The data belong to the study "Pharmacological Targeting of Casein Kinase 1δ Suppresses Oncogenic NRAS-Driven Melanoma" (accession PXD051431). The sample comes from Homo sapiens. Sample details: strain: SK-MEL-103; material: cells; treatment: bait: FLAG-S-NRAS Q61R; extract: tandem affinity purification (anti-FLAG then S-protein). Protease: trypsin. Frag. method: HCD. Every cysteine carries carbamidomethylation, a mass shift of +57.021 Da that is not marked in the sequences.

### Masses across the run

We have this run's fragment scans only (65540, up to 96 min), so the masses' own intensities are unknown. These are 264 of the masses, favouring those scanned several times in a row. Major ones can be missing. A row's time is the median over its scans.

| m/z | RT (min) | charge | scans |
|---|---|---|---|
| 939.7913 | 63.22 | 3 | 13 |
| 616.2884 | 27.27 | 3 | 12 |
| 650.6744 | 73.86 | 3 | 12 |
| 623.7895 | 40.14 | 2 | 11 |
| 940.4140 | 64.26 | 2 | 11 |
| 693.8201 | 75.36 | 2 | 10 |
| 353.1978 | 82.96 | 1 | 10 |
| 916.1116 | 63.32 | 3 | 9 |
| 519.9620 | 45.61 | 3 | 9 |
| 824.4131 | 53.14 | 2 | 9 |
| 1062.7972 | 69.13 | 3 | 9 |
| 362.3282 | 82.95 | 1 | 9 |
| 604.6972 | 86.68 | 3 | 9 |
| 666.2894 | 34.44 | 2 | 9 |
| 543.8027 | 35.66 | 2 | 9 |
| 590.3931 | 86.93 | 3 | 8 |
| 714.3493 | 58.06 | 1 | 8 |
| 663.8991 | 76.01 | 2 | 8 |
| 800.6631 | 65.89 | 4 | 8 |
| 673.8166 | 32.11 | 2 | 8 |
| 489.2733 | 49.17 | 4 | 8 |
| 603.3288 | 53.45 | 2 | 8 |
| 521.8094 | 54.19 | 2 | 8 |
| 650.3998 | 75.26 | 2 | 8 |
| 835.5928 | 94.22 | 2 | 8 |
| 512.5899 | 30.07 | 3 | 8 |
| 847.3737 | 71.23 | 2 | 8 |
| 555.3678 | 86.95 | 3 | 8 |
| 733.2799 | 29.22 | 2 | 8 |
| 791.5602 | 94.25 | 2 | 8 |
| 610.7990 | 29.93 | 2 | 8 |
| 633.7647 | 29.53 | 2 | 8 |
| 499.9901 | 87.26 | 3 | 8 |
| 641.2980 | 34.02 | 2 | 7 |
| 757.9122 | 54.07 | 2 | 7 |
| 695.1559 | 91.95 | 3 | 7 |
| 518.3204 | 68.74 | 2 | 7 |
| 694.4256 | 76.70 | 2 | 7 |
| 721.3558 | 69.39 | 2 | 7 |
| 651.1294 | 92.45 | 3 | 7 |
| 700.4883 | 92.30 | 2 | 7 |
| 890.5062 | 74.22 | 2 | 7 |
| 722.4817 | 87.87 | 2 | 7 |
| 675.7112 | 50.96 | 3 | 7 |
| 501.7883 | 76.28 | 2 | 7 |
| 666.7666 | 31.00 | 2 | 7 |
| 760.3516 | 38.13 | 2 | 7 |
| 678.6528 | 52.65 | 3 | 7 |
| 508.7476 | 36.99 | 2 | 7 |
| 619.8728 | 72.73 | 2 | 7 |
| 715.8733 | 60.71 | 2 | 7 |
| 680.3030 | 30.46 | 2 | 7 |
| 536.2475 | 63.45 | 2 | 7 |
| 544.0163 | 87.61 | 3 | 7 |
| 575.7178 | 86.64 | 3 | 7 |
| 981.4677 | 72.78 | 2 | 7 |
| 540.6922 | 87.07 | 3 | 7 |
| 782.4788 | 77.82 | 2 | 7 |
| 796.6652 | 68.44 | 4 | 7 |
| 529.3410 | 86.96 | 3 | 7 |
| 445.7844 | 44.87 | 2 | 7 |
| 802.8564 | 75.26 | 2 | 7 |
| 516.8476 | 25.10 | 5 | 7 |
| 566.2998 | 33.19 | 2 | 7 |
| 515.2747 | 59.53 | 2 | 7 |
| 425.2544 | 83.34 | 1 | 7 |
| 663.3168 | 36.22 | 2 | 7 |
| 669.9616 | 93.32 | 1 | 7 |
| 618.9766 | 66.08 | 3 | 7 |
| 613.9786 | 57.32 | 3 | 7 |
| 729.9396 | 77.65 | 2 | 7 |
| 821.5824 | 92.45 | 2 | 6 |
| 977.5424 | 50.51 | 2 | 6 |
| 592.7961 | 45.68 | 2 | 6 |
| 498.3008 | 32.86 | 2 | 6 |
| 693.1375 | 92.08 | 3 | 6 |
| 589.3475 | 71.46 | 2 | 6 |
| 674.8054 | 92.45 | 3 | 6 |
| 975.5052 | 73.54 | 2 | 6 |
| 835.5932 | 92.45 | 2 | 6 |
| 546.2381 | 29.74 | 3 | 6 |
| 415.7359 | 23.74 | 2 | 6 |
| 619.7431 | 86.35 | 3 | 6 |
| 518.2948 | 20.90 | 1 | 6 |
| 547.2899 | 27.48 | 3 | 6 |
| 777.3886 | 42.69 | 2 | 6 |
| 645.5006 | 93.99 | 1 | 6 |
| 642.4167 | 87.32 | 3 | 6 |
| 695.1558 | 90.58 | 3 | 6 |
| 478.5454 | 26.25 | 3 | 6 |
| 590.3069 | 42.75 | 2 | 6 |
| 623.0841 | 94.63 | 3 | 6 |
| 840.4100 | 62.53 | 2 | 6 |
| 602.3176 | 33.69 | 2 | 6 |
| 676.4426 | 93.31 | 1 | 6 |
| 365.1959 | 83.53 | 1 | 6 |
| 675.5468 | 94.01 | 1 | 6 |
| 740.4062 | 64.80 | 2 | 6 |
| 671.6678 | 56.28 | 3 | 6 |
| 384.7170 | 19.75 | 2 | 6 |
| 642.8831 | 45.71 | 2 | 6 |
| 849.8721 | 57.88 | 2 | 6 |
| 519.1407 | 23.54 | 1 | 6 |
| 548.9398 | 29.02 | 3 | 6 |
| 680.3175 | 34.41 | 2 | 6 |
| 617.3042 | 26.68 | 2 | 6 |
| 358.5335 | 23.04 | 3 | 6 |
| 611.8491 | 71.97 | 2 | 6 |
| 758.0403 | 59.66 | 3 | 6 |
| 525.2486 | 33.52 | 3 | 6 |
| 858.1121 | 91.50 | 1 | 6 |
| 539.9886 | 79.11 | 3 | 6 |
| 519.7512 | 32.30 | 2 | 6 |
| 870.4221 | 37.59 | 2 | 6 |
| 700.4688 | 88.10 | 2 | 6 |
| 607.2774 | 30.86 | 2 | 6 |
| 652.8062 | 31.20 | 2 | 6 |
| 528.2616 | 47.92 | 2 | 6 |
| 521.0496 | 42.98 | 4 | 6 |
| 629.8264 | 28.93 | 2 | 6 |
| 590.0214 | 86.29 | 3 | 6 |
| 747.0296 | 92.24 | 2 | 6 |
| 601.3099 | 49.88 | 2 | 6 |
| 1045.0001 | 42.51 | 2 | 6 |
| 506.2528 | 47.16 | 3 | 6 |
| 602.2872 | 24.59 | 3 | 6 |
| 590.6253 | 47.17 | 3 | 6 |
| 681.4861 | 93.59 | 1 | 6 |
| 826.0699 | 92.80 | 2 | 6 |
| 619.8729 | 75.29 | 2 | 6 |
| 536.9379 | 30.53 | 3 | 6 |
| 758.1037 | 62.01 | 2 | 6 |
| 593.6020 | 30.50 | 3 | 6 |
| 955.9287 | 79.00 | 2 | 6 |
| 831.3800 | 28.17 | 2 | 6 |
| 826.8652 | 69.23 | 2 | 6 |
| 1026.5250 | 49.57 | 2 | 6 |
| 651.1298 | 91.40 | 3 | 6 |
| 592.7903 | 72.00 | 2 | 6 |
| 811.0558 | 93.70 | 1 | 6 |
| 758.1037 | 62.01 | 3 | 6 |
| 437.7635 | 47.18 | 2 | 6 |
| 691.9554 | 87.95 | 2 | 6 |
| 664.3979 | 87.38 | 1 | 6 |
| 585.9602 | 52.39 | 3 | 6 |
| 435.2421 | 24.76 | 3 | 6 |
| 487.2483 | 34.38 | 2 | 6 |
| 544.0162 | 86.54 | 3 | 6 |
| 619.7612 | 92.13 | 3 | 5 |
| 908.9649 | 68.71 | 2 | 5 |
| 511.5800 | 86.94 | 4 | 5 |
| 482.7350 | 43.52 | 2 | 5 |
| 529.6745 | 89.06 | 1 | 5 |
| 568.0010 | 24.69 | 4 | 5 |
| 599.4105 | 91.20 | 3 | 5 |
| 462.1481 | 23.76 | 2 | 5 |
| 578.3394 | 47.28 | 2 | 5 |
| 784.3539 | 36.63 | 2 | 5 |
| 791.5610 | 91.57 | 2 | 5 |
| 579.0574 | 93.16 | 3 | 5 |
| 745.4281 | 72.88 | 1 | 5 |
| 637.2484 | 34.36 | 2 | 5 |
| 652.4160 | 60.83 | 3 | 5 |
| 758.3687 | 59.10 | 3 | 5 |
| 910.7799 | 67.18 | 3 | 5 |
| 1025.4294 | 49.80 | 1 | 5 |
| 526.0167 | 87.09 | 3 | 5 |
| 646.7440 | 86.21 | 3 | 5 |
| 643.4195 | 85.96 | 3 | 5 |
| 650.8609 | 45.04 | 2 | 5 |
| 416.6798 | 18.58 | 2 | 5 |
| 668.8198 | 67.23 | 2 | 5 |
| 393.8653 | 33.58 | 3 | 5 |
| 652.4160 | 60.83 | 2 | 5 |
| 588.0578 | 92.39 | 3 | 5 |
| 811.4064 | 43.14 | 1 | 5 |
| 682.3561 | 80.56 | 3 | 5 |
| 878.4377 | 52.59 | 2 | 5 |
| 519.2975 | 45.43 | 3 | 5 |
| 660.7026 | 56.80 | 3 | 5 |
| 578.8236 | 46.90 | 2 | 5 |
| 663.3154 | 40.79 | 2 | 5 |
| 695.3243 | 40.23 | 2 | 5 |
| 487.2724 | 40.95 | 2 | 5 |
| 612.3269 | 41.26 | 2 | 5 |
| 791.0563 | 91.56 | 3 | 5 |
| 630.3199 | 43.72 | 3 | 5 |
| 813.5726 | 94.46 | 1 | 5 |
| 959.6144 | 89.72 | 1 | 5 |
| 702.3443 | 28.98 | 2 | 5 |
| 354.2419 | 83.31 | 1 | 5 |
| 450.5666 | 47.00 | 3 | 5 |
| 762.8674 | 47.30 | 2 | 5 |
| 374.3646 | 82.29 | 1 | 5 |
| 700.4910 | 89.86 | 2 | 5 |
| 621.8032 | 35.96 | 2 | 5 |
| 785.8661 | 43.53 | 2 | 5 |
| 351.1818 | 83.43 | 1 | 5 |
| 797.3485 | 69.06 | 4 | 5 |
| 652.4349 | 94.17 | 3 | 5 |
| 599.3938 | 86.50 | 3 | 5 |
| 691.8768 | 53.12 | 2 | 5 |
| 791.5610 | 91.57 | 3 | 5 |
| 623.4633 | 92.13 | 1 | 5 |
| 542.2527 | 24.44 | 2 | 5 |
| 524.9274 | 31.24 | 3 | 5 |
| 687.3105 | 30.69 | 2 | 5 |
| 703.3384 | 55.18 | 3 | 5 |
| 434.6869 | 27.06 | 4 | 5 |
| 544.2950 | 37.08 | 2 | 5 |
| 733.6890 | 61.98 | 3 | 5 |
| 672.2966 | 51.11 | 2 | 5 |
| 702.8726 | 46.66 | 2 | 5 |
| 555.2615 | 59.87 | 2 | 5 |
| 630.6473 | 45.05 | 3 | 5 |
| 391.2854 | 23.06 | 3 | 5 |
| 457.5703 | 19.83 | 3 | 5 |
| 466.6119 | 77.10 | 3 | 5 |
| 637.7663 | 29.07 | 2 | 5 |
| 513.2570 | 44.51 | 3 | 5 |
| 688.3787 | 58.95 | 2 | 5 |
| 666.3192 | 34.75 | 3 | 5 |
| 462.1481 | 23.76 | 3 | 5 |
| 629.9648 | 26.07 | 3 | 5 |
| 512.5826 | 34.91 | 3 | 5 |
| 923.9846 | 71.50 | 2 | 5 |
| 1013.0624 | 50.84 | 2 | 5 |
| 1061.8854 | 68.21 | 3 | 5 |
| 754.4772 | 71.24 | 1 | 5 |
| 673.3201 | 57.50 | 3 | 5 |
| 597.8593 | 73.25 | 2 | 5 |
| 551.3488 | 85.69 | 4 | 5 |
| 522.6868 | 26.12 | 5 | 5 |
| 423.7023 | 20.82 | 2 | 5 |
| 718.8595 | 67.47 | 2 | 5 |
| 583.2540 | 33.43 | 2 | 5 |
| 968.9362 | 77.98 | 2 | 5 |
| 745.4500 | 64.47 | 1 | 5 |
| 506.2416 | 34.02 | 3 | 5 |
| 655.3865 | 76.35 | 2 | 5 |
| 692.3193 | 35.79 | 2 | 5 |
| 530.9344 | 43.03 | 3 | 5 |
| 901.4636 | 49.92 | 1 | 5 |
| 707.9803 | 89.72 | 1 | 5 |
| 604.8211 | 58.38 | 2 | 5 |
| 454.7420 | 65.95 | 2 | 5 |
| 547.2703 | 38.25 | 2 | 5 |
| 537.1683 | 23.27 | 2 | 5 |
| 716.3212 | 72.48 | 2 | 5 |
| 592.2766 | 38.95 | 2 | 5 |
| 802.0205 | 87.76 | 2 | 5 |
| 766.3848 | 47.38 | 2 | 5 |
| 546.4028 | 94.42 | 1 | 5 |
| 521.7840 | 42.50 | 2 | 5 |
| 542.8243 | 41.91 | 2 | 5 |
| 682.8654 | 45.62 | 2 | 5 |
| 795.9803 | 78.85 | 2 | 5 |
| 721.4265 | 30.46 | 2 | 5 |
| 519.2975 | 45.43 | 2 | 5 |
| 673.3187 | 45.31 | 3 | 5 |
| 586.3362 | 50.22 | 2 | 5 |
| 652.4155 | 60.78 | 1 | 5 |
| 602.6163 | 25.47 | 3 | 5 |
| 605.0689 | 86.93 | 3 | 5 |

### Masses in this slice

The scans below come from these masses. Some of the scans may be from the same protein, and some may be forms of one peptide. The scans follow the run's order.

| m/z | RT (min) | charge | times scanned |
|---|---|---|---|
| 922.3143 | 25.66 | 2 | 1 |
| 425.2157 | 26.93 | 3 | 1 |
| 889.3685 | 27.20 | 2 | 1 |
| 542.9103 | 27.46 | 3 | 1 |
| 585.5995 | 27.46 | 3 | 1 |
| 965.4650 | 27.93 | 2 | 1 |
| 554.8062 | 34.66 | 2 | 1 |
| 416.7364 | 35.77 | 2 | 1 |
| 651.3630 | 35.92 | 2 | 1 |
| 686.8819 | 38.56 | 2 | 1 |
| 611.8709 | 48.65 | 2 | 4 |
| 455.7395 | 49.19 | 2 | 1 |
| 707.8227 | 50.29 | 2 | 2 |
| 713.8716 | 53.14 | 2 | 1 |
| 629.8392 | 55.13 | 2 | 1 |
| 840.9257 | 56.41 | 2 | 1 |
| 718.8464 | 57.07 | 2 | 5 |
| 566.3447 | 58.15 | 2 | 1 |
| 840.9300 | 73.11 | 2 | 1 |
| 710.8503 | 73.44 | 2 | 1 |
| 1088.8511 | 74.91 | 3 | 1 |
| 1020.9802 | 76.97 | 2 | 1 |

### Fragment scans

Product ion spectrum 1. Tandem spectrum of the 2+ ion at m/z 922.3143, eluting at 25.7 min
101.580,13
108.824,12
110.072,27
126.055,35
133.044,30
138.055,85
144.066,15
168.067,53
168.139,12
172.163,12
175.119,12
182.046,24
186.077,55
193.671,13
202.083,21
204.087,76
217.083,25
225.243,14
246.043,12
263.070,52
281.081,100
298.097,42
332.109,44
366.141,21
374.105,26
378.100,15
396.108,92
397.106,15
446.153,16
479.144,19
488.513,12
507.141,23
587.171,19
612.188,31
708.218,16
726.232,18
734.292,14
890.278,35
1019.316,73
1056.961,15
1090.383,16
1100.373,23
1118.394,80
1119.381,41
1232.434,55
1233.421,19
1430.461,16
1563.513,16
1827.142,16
Sequence: HCECSTDEVNSEDM(ox)D
Estimated probability: 99%
What each peak is:
281.081 → y2
396.108 → y3
1118.394 → b9
1019.316 → b8
1232.434 → b10
263.070 → y2-H2O
332.109 → y3-CH4SO
298.097 → b2
890.278 → b7
612.188 → y5
133.044 → imm(C(cam))
110.072 → imm(H)
217.083 → y2-CH4SO
507.141 → y4-H2O
1100.373 → b9-H2O
202.083 → int(NS)
587.171 → b4
479.144 → int(SEDM(ox))
726.232 → y6
708.218 → y6-H2O
446.153 → int(NSED)
378.100 → y3-H2O

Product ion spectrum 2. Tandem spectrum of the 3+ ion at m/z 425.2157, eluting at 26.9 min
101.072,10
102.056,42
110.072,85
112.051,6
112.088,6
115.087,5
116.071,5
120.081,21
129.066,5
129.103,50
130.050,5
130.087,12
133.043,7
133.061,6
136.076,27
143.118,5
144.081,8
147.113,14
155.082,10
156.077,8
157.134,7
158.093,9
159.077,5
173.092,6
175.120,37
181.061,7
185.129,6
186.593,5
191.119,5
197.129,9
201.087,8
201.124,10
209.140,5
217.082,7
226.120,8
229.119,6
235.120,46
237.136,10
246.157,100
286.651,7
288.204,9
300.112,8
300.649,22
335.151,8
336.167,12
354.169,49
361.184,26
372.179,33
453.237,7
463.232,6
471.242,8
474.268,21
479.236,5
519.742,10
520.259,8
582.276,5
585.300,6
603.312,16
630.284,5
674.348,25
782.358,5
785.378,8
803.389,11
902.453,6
Sequence: ELEGELEGEIR
Estimated probability: 99%
What each peak is:
354.169 → b3-H2O
102.056 → a1
175.120 → y1
372.179 → b3
474.268 → y4
603.312 → y5
288.204 → y2
158.093 → y1-NH3
585.300 → y5-H2O
902.453 → y8
112.088 → imm(R-NH3)
782.358 → b7-H2O

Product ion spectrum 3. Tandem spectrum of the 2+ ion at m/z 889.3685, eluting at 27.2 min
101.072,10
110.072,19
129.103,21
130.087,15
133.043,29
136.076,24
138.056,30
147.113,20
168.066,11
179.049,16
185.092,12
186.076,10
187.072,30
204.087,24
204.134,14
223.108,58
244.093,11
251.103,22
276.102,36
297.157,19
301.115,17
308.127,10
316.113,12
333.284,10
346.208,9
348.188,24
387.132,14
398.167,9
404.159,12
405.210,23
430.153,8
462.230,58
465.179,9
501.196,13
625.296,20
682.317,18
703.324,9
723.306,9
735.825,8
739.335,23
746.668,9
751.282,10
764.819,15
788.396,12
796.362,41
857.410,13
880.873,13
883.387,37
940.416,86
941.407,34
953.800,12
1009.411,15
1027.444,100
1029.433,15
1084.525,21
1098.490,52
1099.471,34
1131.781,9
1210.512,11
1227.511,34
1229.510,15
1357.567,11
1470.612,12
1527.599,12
Sequence: SYGGGEEASGSGGGYGGGSGK
Estimated probability: 99%
What each peak is:
1027.444 → y13
940.416 → y12
223.108 → a2
462.230 → y6
1098.490 → y14
796.362 → y10
883.387 → y11
1227.511 → y15
187.072 → int(GE)
136.076 → imm(Y)
348.188 → y4
405.210 → y5
739.335 → y9
251.103 → b2
129.103 → y1-H2O
147.113 → y1
625.296 → y7
682.317 → y8
301.115 → int(GGGE)
130.087 → y1-NH3
204.134 → y2
404.159 → b5-H2O
1470.612 → y18
316.113 → int(GEE)
244.093 → int(GGE)
1210.512 → y15-NH3
751.282 → b8
308.127 → b3

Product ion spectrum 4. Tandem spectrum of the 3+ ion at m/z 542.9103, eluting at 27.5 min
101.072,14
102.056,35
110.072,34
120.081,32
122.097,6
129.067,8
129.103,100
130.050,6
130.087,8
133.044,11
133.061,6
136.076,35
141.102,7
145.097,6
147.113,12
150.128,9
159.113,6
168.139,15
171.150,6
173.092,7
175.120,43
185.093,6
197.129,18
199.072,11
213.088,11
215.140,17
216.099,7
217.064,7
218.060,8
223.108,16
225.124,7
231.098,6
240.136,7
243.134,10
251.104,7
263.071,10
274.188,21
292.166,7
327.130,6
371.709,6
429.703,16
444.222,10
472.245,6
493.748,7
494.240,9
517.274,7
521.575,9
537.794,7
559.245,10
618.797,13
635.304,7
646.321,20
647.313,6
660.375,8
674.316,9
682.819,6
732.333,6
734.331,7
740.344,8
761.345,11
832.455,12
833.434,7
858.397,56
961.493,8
Sequence: M(ox)DQSYKPDENEVR
Estimated probability: 99%
What each peak is:
858.397 → y7
175.120 → y1
136.076 → imm(Y)
102.056 → imm(E)
274.188 → y2
646.321 → y5
429.703 → y7^2
101.072 → imm(Q)
618.797 → y10^2
199.072 → b2-CH4SO
761.345 → y6
263.071 → b2
521.575 → precursor-CH4SO^3
674.316 → y11-NH3^2
740.344 → y12^2
517.274 → y4
493.748 → y8^2
327.130 → b3-CH4SO

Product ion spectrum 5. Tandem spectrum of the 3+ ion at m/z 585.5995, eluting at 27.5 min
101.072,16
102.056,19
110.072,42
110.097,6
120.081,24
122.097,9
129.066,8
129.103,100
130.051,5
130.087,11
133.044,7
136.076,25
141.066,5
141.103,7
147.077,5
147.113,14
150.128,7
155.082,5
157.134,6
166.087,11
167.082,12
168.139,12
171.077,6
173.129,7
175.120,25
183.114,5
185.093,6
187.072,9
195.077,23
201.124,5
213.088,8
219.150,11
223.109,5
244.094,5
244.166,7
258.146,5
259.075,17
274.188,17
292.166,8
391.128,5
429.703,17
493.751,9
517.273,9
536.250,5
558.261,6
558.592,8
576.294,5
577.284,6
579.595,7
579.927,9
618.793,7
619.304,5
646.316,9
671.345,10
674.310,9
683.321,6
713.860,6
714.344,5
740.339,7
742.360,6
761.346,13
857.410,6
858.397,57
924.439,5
Against scan 4, this peptide measures about 128.07 Da heavier. The peaks in common include that scan's y4, y5, y6, y7, y7^2, y8^2, y10^2 and y12^2. Moved by the same mass: that scan's b2 to 391.128 (b3 here).
Sequence: QM(ox)DQSYKPDENEVR
Estimated probability: 99%
What each peak is:
858.397 → y7
136.076 → imm(Y)
175.120 → y1
102.056 → imm(E)
429.703 → y7^2
259.075 → b2-NH3
274.188 → y2
101.072 → a1
761.346 → y6
579.927 → precursor-NH3^3
646.316 → y5
493.751 → y8^2
517.273 → y4
674.310 → y11-NH3^2
618.793 → y10^2
740.339 → y12^2
579.595 → precursor-H2O^3
391.128 → b3

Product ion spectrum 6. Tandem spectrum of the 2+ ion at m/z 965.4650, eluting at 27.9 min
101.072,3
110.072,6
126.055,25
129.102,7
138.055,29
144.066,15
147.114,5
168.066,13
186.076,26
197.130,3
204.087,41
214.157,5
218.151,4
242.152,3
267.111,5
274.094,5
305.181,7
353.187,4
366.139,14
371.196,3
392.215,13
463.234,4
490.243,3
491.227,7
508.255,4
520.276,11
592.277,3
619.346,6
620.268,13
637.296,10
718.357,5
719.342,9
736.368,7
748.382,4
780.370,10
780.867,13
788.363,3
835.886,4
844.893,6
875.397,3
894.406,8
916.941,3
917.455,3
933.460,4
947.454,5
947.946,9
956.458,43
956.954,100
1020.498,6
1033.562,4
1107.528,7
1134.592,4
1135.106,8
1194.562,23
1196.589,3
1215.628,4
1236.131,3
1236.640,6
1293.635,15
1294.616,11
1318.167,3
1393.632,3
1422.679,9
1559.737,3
Sequence: QIEHEVSSSGQEVQSSAK
Estimated probability: 99%
What each peak is:
956.954 → precursor-NH3^2
956.458 → precursor-H2O^2
1194.562 → y12
1293.635 → y13
620.268 → b5-NH3
392.215 → y4
780.867 → y15^2+i
520.276 → y5
780.370 → y15^2
637.296 → b5
719.342 → b6-NH3
1422.679 → y14
736.368 → b6
1107.528 → y11
491.227 → b4-NH3
129.102 → y1-H2O
305.181 → y3
619.346 → y6
844.893 → y16^2
110.072 → imm(H)
1020.498 → y10
267.111 → int(EH)
718.357 → b6-H2O
147.114 → y1
214.157 → a2
933.460 → y9
508.255 → b4
835.886 → y16-H2O^2
748.382 → y7
218.151 → y2
353.187 → b3-H2O
1393.632 → b13-NH3
490.243 → b4-H2O
1559.737 → y15
242.152 → b2
371.196 → b3
101.072 → a1

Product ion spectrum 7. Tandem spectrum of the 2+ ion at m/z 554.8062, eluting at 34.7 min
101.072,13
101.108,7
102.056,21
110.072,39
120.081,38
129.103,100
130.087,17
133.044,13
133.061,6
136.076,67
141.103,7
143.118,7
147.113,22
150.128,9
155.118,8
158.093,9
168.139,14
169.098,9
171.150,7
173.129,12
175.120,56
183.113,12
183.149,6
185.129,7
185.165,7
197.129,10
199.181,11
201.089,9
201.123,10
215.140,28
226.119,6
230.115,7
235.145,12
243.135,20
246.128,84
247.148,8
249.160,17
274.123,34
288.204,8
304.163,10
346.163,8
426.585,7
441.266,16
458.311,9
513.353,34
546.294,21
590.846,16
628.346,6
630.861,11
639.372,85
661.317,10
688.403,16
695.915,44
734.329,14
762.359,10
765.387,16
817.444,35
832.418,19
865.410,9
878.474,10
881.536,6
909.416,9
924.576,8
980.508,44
Sequence: KYETELGLR
Estimated probability: 99%
What each peak is:
136.076 → imm(Y)
175.120 → y1
980.508 → y8
817.444 → y7
546.294 → precursor-NH3^2
102.056 → imm(E)
688.403 → y6
458.311 → y4
158.093 → y1-NH3
288.204 → y2
101.108 → a1

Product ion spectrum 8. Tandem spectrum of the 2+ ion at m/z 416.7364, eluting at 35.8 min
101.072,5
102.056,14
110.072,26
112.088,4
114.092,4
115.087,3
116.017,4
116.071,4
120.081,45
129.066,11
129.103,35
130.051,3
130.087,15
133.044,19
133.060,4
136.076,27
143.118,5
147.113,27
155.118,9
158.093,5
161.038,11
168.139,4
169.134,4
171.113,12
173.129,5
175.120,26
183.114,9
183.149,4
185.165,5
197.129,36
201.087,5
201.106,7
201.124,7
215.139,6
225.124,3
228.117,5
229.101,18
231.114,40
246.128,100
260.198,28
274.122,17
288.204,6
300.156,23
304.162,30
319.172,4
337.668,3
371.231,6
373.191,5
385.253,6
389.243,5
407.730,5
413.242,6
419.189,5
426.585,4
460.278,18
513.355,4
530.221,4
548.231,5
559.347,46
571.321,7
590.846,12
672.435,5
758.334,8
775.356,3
Sequence: CIVAEIK
Estimated probability: 99%
What each peak is:
246.128 → a2
559.347 → y5
129.103 → y1-H2O
260.198 → y2
147.113 → y1
300.156 → int(VAE)
133.044 → a1
460.278 → y4
274.122 → b2
130.087 → y1-NH3
102.056 → imm(E)
371.231 → y3-H2O
413.242 → int(IVAE)
407.730 → precursor-H2O^2
672.435 → y6
389.243 → y3
373.191 → b3

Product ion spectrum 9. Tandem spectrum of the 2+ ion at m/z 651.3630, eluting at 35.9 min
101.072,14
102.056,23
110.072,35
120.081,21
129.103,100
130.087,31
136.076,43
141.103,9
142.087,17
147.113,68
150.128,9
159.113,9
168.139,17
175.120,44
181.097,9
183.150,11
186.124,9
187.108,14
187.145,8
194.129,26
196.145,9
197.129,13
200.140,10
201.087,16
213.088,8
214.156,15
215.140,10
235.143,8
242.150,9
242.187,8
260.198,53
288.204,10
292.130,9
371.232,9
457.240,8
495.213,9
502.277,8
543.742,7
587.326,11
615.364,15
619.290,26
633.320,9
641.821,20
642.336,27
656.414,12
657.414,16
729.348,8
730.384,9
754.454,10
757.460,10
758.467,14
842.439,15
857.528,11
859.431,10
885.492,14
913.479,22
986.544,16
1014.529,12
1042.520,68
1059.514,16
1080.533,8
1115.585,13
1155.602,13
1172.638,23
Sequence: LRDNETLAELK
Estimated probability: 99%
What each peak is:
129.103 → y1-H2O
1042.520 → b9
147.113 → y1
260.198 → y2
130.087 → y1-NH3
102.056 → imm(E)
913.479 → b8
842.439 → b7
1155.602 → b10
1014.529 → a9
371.232 → y3-H2O
729.348 → b6
242.187 → y2-H2O
457.240 → b8^2

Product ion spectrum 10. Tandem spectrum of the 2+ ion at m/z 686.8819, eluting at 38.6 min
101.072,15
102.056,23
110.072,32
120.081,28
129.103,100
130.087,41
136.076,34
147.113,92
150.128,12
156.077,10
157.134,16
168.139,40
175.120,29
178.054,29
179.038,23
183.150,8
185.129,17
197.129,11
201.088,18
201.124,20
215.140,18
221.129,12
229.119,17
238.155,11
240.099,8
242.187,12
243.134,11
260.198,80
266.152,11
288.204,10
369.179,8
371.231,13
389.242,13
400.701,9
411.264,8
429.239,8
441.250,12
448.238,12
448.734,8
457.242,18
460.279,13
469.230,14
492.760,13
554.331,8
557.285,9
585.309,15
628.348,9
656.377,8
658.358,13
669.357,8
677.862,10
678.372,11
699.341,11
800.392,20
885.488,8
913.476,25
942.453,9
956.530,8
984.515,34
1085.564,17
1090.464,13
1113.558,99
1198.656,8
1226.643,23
Relative to scan 9, this peptide measures about 71.04 Da heavier. Shared peaks include scan 9's y1 and y2. Shifted by that mass, divided by the ion's charge: scan 9's b6 to 800.392 (b7 here), b7 to 913.476 (b8 here), b8 to 984.515 (b9 here), b8^2 to 492.760 (b9^2 here), b9 to 1113.558 (b10 here).
Sequence: ALRDNETLAELK
Estimated probability: 99%
What each peak is:
129.103 → y1-H2O
1113.558 → b10
147.113 → y1
260.198 → y2
130.087 → y1-NH3
984.515 → b9
913.476 → b8
102.056 → imm(E)
1226.643 → b11
800.392 → b7
457.242 → b8^2
201.088 → int(AE)
215.140 → int(TL)
1085.564 → a10
185.129 → b2
157.134 → a2
371.231 → y3-H2O
460.279 → y4
389.242 → y3
492.760 → b9^2
448.238 → b8-H2O^2
242.187 → y2-H2O
699.341 → b6
197.129 → int(TL-H2O)
243.134 → int(EL)
400.701 → b7^2
557.285 → b10^2
885.488 → a8

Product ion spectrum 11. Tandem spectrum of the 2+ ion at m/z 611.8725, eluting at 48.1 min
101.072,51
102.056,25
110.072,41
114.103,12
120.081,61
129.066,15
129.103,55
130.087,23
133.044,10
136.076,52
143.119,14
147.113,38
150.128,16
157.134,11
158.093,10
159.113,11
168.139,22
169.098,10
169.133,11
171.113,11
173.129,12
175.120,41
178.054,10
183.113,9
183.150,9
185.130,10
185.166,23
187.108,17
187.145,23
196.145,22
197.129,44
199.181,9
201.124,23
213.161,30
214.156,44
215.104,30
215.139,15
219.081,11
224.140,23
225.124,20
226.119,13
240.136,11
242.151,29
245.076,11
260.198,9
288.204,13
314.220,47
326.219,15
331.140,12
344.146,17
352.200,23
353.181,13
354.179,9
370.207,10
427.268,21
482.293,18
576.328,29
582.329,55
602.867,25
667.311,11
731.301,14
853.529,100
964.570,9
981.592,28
Sequence: QIQPQQLVLR
Estimated probability: 60%
What each peak is:
853.529 → y7
101.072 → a1
214.156 → a2
175.120 → y1
242.151 → b2
981.592 → y8
602.867 → precursor-H2O^2
352.200 → b3-H2O
224.140 → b2-H2O
427.268 → y7^2
225.124 → b2-NH3
353.181 → b3-NH3
288.204 → y2
370.207 → b3
158.093 → y1-NH3
354.179 → int(QPQ)

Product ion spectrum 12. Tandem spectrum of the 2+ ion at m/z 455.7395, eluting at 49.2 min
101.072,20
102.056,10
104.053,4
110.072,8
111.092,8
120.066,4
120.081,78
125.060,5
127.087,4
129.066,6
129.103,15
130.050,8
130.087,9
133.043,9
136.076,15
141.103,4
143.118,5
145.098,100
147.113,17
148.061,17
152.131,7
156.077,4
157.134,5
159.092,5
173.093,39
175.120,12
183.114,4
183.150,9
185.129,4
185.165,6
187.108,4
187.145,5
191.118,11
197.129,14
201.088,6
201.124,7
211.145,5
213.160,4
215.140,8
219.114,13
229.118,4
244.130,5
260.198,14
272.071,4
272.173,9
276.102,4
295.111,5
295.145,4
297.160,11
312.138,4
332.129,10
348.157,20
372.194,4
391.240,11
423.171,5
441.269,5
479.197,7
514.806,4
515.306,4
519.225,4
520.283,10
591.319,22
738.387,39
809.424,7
Sequence: TAFAEMLK
Estimated probability: 99%
What each peak is:
145.098 → a2
120.081 → imm(F)
173.093 → b2
738.387 → y6
591.319 → y5
348.157 → int(FAE)
147.113 → y1
129.103 → y1-H2O
260.198 → y2
219.114 → int(AF)
191.118 → int(AF-CO)
391.240 → y3
102.056 → imm(E)
332.129 → int(AEM)
520.283 → y4
130.087 → y1-NH3
809.424 → y7
479.197 → int(FAEM)
201.088 → int(AE)
104.053 → imm(M)

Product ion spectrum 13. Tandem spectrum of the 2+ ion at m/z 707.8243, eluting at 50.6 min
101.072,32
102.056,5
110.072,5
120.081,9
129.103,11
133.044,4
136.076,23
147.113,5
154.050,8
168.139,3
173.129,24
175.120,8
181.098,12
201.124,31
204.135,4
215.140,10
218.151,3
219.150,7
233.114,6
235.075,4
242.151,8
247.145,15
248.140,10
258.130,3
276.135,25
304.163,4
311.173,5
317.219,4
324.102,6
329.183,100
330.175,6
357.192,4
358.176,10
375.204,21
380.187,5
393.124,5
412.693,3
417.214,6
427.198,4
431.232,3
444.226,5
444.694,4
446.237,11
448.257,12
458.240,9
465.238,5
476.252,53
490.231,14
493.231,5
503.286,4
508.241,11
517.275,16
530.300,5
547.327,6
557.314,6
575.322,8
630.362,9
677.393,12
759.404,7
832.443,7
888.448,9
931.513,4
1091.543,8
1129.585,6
Sequence: YCCVSELGELGK
Estimated probability: 90%
What each peak is:
136.076 → imm(Y)
129.103 → y1-H2O
1091.543 → y10
832.443 → y8
324.102 → b2
147.113 → y1
102.056 → imm(E)
133.044 → imm(C(cam))
931.513 → y9
503.286 → y5
317.219 → y3
204.135 → y2

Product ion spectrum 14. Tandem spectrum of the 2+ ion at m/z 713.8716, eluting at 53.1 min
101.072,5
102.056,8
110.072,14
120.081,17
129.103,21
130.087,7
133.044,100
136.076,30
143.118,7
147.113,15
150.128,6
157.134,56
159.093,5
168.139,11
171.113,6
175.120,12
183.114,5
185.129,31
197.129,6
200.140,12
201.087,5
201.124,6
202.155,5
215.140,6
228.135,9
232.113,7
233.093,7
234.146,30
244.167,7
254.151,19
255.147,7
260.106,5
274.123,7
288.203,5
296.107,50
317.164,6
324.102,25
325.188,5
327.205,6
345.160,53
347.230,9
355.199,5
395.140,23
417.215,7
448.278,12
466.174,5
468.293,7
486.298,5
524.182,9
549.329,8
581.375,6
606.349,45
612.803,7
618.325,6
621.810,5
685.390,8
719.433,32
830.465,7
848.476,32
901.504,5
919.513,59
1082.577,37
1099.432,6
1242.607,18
Sequence: ALCYAELGTTISK
Estimated probability: 99%
What each peak is:
133.044 → imm(C(cam))
919.513 → y9
157.134 → a2
345.160 → b3
296.107 → int(CY-CO)
606.349 → y6
1082.577 → y10
848.476 → y8
719.433 → y7
185.129 → b2
136.076 → imm(Y)
234.146 → y2
324.102 → int(CY)
395.140 → int(CYA)
129.103 → y1-H2O
1242.607 → y11
147.113 → y1
448.278 → y4
347.230 → y3
524.182 → int(CYAE)
549.329 → y5
102.056 → imm(E)
274.123 → int(LC)
830.465 → y8-H2O
130.087 → y1-NH3
612.803 → y11-H2O^2
143.118 → int(LG-CO)
197.129 → int(TI-H2O)
201.124 → int(IS)
317.164 → a3
171.113 → int(LG)
215.140 → int(TI)
621.810 → y11^2
183.114 → int(IS-H2O)
201.087 → int(AE)
901.504 → y9-H2O

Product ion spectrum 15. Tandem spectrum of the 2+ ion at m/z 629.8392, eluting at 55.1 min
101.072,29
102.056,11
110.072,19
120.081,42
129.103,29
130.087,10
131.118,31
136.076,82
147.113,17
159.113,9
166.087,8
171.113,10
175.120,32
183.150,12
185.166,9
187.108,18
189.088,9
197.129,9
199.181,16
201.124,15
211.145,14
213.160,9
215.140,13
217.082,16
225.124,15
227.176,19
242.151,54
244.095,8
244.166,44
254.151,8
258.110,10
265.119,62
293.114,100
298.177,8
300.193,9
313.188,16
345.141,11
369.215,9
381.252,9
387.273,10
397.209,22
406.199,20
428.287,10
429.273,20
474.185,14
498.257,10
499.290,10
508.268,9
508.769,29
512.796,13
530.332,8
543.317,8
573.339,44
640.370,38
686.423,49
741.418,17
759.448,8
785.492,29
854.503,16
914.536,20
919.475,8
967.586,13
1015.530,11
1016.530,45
Sequence: TDQEVLGELVR
Estimated probability: 99%
What each peak is:
686.423 → y6
573.339 → y5
175.120 → y1
101.072 → imm(Q)
785.492 → y7
914.536 → y8
217.082 → b2
474.185 → b4
512.796 → y9-H2O^2
102.056 → imm(E)
345.141 → b3
387.273 → y3
499.290 → y4-NH3
189.088 → a2

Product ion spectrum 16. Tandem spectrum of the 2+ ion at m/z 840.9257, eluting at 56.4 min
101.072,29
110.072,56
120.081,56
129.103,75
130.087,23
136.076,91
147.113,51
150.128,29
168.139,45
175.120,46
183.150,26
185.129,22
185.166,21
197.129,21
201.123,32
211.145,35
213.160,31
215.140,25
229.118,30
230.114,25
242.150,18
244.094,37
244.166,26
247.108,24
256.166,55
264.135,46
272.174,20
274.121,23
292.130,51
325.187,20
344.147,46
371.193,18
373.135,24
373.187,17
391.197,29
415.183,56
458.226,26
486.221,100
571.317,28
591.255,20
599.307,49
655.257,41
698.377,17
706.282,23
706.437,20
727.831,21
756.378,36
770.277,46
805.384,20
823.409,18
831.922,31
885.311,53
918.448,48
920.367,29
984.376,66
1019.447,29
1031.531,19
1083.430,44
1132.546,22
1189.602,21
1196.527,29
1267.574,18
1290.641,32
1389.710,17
Sequence: QYVTGTIGEDEDLIK
Estimated probability: 90%
What each peak is:
136.076 → imm(Y)
129.103 → y1-H2O
415.183 → int(IGED)
147.113 → y1
292.130 → b2
918.448 → y8
264.135 → a2
1290.641 → y12
831.922 → precursor-H2O^2
391.197 → b3
101.072 → a1
130.087 → y1-NH3
274.121 → b2-H2O
1189.602 → y11
1031.531 → y9
373.187 → b3-H2O
1389.710 → y13

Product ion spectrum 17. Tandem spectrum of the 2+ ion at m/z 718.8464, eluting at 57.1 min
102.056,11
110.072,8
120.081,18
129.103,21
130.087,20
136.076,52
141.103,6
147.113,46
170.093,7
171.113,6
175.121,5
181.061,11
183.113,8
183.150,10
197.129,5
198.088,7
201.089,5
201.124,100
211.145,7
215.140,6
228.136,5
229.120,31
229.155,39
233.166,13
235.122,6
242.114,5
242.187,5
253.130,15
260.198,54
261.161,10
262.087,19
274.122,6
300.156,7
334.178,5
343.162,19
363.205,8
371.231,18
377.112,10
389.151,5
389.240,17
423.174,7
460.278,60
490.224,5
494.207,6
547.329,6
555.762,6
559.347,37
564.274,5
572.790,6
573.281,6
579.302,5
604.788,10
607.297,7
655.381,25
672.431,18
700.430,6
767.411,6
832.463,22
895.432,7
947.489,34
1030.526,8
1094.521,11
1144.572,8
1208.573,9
Relative to scan 8, this peptide measures about 604.22 Da heavier. Shared peaks include scan 8's y1, y2, y3, y4, y5 and y6.
Sequence: DLNM(ox)DCIVAEIK
Estimated probability: 99%
What each peak is:
201.124 → a2
460.278 → y4
260.198 → y2
147.113 → y1
559.347 → y5
947.489 → y8
229.120 → b2
832.463 → y7
129.103 → y1-H2O
130.087 → y1-NH3
262.087 → int(NM(ox))
343.162 → b3
672.431 → y6
371.231 → y3-H2O
389.240 → y3
102.056 → imm(E)
1094.521 → y9
604.788 → y10^2
377.112 → int(NM(ox)D)
1208.573 → y10
1030.526 → y9-CH4SO
1144.572 → y10-CH4SO
300.156 → int(VAE)
171.113 → int(VA)
572.790 → y10-CH4SO^2
274.122 → int(CI)
228.136 → int(LN)
389.151 → int(DCI)
242.187 → y2-H2O
201.089 → int(AE)

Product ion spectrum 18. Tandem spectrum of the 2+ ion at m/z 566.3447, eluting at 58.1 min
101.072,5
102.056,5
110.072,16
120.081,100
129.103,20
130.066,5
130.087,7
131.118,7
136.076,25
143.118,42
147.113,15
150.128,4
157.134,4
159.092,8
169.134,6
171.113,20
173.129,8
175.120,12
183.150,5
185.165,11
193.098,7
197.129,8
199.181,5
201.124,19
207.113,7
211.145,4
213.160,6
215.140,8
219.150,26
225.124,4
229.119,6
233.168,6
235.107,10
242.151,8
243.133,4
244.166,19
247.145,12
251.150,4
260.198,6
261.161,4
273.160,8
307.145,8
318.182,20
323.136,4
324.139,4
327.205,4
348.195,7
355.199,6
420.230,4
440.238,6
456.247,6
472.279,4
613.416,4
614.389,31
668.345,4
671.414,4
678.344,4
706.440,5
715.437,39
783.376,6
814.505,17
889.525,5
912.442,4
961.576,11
Sequence: GIFVTPTGVLK
Estimated probability: 99%
What each peak is:
120.081 → imm(F)
143.118 → a2
715.437 → y7
614.389 → y6
219.150 → int(FV-CO)
318.182 → b3
171.113 → b2
129.103 → y1-H2O
201.124 → int(VT)
814.505 → y8
147.113 → y1
247.145 → int(FV)
961.576 → y9
185.165 → int(VL-CO)
173.129 → int(VT-CO)
130.087 → y1-NH3
348.195 → int(FVT)
355.199 → int(PTGV)
233.168 → int(IF-CO)
213.160 → int(VL)
260.198 → y2
261.161 → int(IF)

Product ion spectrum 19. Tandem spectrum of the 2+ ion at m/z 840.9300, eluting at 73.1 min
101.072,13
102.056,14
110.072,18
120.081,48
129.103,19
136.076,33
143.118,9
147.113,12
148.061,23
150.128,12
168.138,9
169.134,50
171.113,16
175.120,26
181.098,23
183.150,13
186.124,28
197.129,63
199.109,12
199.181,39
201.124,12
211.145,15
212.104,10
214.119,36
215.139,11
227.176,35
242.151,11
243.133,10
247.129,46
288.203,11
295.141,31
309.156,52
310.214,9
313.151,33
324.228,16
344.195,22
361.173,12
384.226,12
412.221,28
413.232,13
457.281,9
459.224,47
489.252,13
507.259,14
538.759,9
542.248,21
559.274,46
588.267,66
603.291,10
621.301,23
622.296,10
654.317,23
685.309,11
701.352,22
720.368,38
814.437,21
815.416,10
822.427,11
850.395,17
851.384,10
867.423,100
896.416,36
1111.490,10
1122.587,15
Sequence: ILPVFDEPPNPTNVE
Estimated probability: 99%
What each peak is:
867.423 → y8
588.267 → int(PVFDE)
309.156 → int(PPN)
120.081 → imm(F)
459.224 → int(PVFD)
559.274 → y5
247.129 → y2
199.181 → a2
227.176 → b2
313.151 → int(NPT)
295.141 → int(NPT-H2O)
412.221 → int(PTNV)
621.301 → int(PPNPTN)
148.061 → y1
344.195 → int(PVF)
542.248 → y5-NH3
814.437 → b7
850.395 → y8-NH3
324.228 → b3
1122.587 → b10
102.056 → imm(E)
507.259 → int(PPNPT)
361.173 → y3
1111.490 → y10
310.214 → int(LPV)
457.281 → int(LPVF)

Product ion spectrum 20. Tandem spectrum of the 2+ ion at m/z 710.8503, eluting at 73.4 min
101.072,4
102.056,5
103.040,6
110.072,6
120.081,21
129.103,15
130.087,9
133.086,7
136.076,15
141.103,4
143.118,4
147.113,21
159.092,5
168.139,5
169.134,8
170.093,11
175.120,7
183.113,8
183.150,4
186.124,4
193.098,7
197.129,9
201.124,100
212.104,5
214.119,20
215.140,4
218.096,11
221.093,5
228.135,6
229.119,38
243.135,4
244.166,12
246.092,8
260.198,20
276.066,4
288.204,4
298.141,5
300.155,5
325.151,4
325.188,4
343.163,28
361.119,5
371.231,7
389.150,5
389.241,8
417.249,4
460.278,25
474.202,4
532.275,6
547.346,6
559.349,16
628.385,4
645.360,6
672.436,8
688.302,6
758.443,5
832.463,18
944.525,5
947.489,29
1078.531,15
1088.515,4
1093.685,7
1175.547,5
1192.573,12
Relative to scan 17, this peptide measures about 15.99 Da lighter. Shared peaks include that scan's y1, y2, y3, y4, y5, y6, y7 and y8. Moved by the same mass: that scan's y9 to 1078.531, y10 to 1192.573.
Sequence: DLNMDCIVAEIK
Estimated probability: 99%
What each peak is:
201.124 → a2
229.119 → b2
947.489 → y8
343.163 → b3
460.278 → y4
147.113 → y1
260.198 → y2
832.463 → y7
559.349 → y5
129.103 → y1-H2O
1078.531 → y9
1192.573 → y10
218.096 → int(NM-CO)
130.087 → y1-NH3
246.092 → int(NM)
672.436 → y6
389.241 → y3
371.231 → y3-H2O
228.135 → int(LN)
1175.547 → y10-NH3
361.119 → int(NMD)
102.056 → imm(E)
389.150 → int(DCI)
300.155 → int(VAE)
325.151 → b3-H2O
243.135 → int(EI)
474.202 → b4
215.140 → int(EI-CO)
276.066 → int(DC)

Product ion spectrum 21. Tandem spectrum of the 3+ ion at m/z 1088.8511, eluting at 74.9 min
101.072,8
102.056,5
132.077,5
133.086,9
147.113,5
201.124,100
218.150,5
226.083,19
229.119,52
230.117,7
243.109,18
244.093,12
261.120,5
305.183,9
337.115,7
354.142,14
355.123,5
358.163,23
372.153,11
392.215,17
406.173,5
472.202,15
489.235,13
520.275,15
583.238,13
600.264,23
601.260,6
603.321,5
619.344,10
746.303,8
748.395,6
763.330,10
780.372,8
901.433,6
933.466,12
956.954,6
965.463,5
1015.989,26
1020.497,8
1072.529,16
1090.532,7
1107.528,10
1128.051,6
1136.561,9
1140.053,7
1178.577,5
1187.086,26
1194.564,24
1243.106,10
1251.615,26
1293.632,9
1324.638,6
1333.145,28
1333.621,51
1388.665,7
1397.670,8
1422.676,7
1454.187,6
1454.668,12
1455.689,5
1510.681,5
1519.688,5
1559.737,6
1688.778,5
Compared with scan 6, this peptide measures about 1334.62 Da heavier. Recurring here: that scan's y9, y10, y11, y12, y13, y14, y15 and y15^2.
Sequence: DIENQYETQITQIEHEVSSSGQEVQSSAK
Estimated probability: 99%
What each peak is:
201.124 → a2
229.119 → b2
1333.145 → y24^2
1187.086 → y22^2
1015.989 → y19^2
1251.615 → y23^2
1194.564 → y12
358.163 → b3
600.264 → b5
226.083 → int(EN-H2O)
243.109 → int(NQ)
392.215 → y4
1072.529 → y20^2
520.275 → y5
472.202 → b4
354.142 → int(ENQ-H2O)
583.238 → b5-NH3
244.093 → int(EN)
933.466 → y9
372.153 → int(ENQ)
1107.528 → y11
763.330 → b6
619.344 → y6
1136.561 → y21^2
1293.632 → y13
305.183 → y3
101.072 → imm(Q)
1020.497 → y10
780.372 → y15^2
746.303 → b6-NH3
230.117 → int(TQ)
1388.665 → y25-NH3^2
1422.676 → y14
1128.051 → y21-NH3^2
1559.737 → y15
901.433 → y17^2
1454.187 → y26^2
956.954 → y18-NH3^2
147.113 → y1
102.056 → imm(E)
218.150 → y2
1688.778 → y16
406.173 → int(NQY)
1178.577 → y22-NH3^2
965.463 → y18^2

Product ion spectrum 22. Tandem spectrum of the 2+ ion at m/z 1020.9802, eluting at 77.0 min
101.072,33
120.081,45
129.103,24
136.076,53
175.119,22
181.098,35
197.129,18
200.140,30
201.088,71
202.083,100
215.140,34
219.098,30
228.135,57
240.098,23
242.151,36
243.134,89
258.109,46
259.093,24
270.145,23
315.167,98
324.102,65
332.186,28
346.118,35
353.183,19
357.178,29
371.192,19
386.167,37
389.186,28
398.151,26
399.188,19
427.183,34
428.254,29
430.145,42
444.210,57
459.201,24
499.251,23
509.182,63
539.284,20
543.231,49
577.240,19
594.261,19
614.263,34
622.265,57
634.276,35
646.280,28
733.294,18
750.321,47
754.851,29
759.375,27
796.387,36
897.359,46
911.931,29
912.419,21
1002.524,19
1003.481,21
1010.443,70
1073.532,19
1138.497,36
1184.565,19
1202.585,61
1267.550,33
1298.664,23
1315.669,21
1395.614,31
Sequence: YCGQLQM(ox)IQEQISNLEA
Estimated probability: 99%
What each peak is:
315.167 → int(ISN)
201.088 → y2-H2O
1010.443 → b8
324.102 → b2
509.182 → b4
444.210 → int(SNLE)
622.265 → b5
136.076 → imm(Y)
750.321 → b6
897.359 → b7
386.167 → int(QEQ)
1138.497 → b9
346.118 → int(CGQ)
1267.550 → b10
101.072 → imm(Q)
1395.614 → b11
219.098 → y2
428.254 → int(ISNL)
357.178 → int(NLE)
389.186 → int(LQM(ox))
459.201 → int(CGQL)
499.251 → int(IQEQ)
353.183 → int(IQE-H2O)
371.192 → int(IQE)
733.294 → b6-NH3

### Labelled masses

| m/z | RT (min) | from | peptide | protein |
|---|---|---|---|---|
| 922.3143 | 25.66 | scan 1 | HCECSTDEVNSEDM(ox)D | ITGB1 |
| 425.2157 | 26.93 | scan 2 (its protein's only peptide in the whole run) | ELEGELEGEIR | MYH15 (rests on one peptide) |
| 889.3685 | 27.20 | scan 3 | SYGGGEEASGSGGGYGGGSGK | KRT9 (or a close relative), a contaminant |
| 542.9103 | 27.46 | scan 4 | M(ox)DQSYKPDENEVR | ATIC |
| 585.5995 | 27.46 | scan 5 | QM(ox)DQSYKPDENEVR | ATIC |
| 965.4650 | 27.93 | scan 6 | QIEHEVSSSGQEVQSSAK | KRT9 (or a close relative), a contaminant |
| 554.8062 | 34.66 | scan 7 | KYETELGLR | - |
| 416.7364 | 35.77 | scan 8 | CIVAEIK | KRT83 (or a close relative), a contaminant |
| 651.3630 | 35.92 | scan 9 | LRDNETLAELK | TMOD3 |
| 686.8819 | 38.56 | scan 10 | ALRDNETLAELK | TMOD3 |
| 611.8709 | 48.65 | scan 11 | QIQPQQLVLR (uncertain) | ITGB1, if the peptide is right |
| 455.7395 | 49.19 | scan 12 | TAFAEMLK | TMOD3 |
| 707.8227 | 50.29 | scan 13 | YCCVSELGELGK | ATP6V0A1 |
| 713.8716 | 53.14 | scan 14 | ALCYAELGTTISK | SLC7A5 (or a close relative) |
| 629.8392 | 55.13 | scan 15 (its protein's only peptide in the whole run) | TDQEVLGELVR | GRTP1 (rests on one peptide) |
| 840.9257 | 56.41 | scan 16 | QYVTGTIGEDEDLIK | ATIC |
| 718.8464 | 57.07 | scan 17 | DLNM(ox)DCIVAEIK | KRT83 (or a close relative), a contaminant |
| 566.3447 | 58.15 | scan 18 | GIFVTPTGVLK | SLC7A5 (or a close relative) |
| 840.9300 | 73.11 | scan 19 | ILPVFDEPPNPTNVE | TMOD3 |
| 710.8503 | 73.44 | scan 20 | DLNMDCIVAEIK | KRT83 (or a close relative), a contaminant |
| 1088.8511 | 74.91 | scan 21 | DIENQYETQITQIEHEVSSSGQEVQSSAK | KRT9 (or a close relative), a contaminant |
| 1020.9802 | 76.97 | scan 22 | YCGQLQM(ox)IQEQISNLEA | KRT9 (or a close relative), a contaminant |

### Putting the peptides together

- Scans 3, 6, 21 and 22: 4 peptides of Keratin, type I cytoskeletal 9 (KRT9, P35527), a common contaminant. These scans cover residues 340-368, 405-421 and 599-619 of its 623 residues.
- Scans 4, 5 and 16: 3 peptides of Bifunctional purine biosynthesis protein ATIC (ATIC, P31939). These scans cover residues 366-379 and 493-507 of its 592 residues.
- Scans 8, 17 and 20: 2 peptides of Keratin, type II cuticular Hb3 (KRT83, P78385), a common contaminant. These scans cover residues 273-284 of its 493 residues.
- Scans 9, 10, 12 and 19: 4 peptides of Tropomodulin-3 (TMOD3, Q9NYL9). These scans cover residues 173-187, 245-252 and 278-289 of its 352 residues.
- Scans 14 and 18: 2 peptides of Large neutral amino acids transporter small subunit 1 (SLC7A5, Q01650). These scans cover residues 67-77 and 100-112 of its 507 residues. Each could also come from a close relative.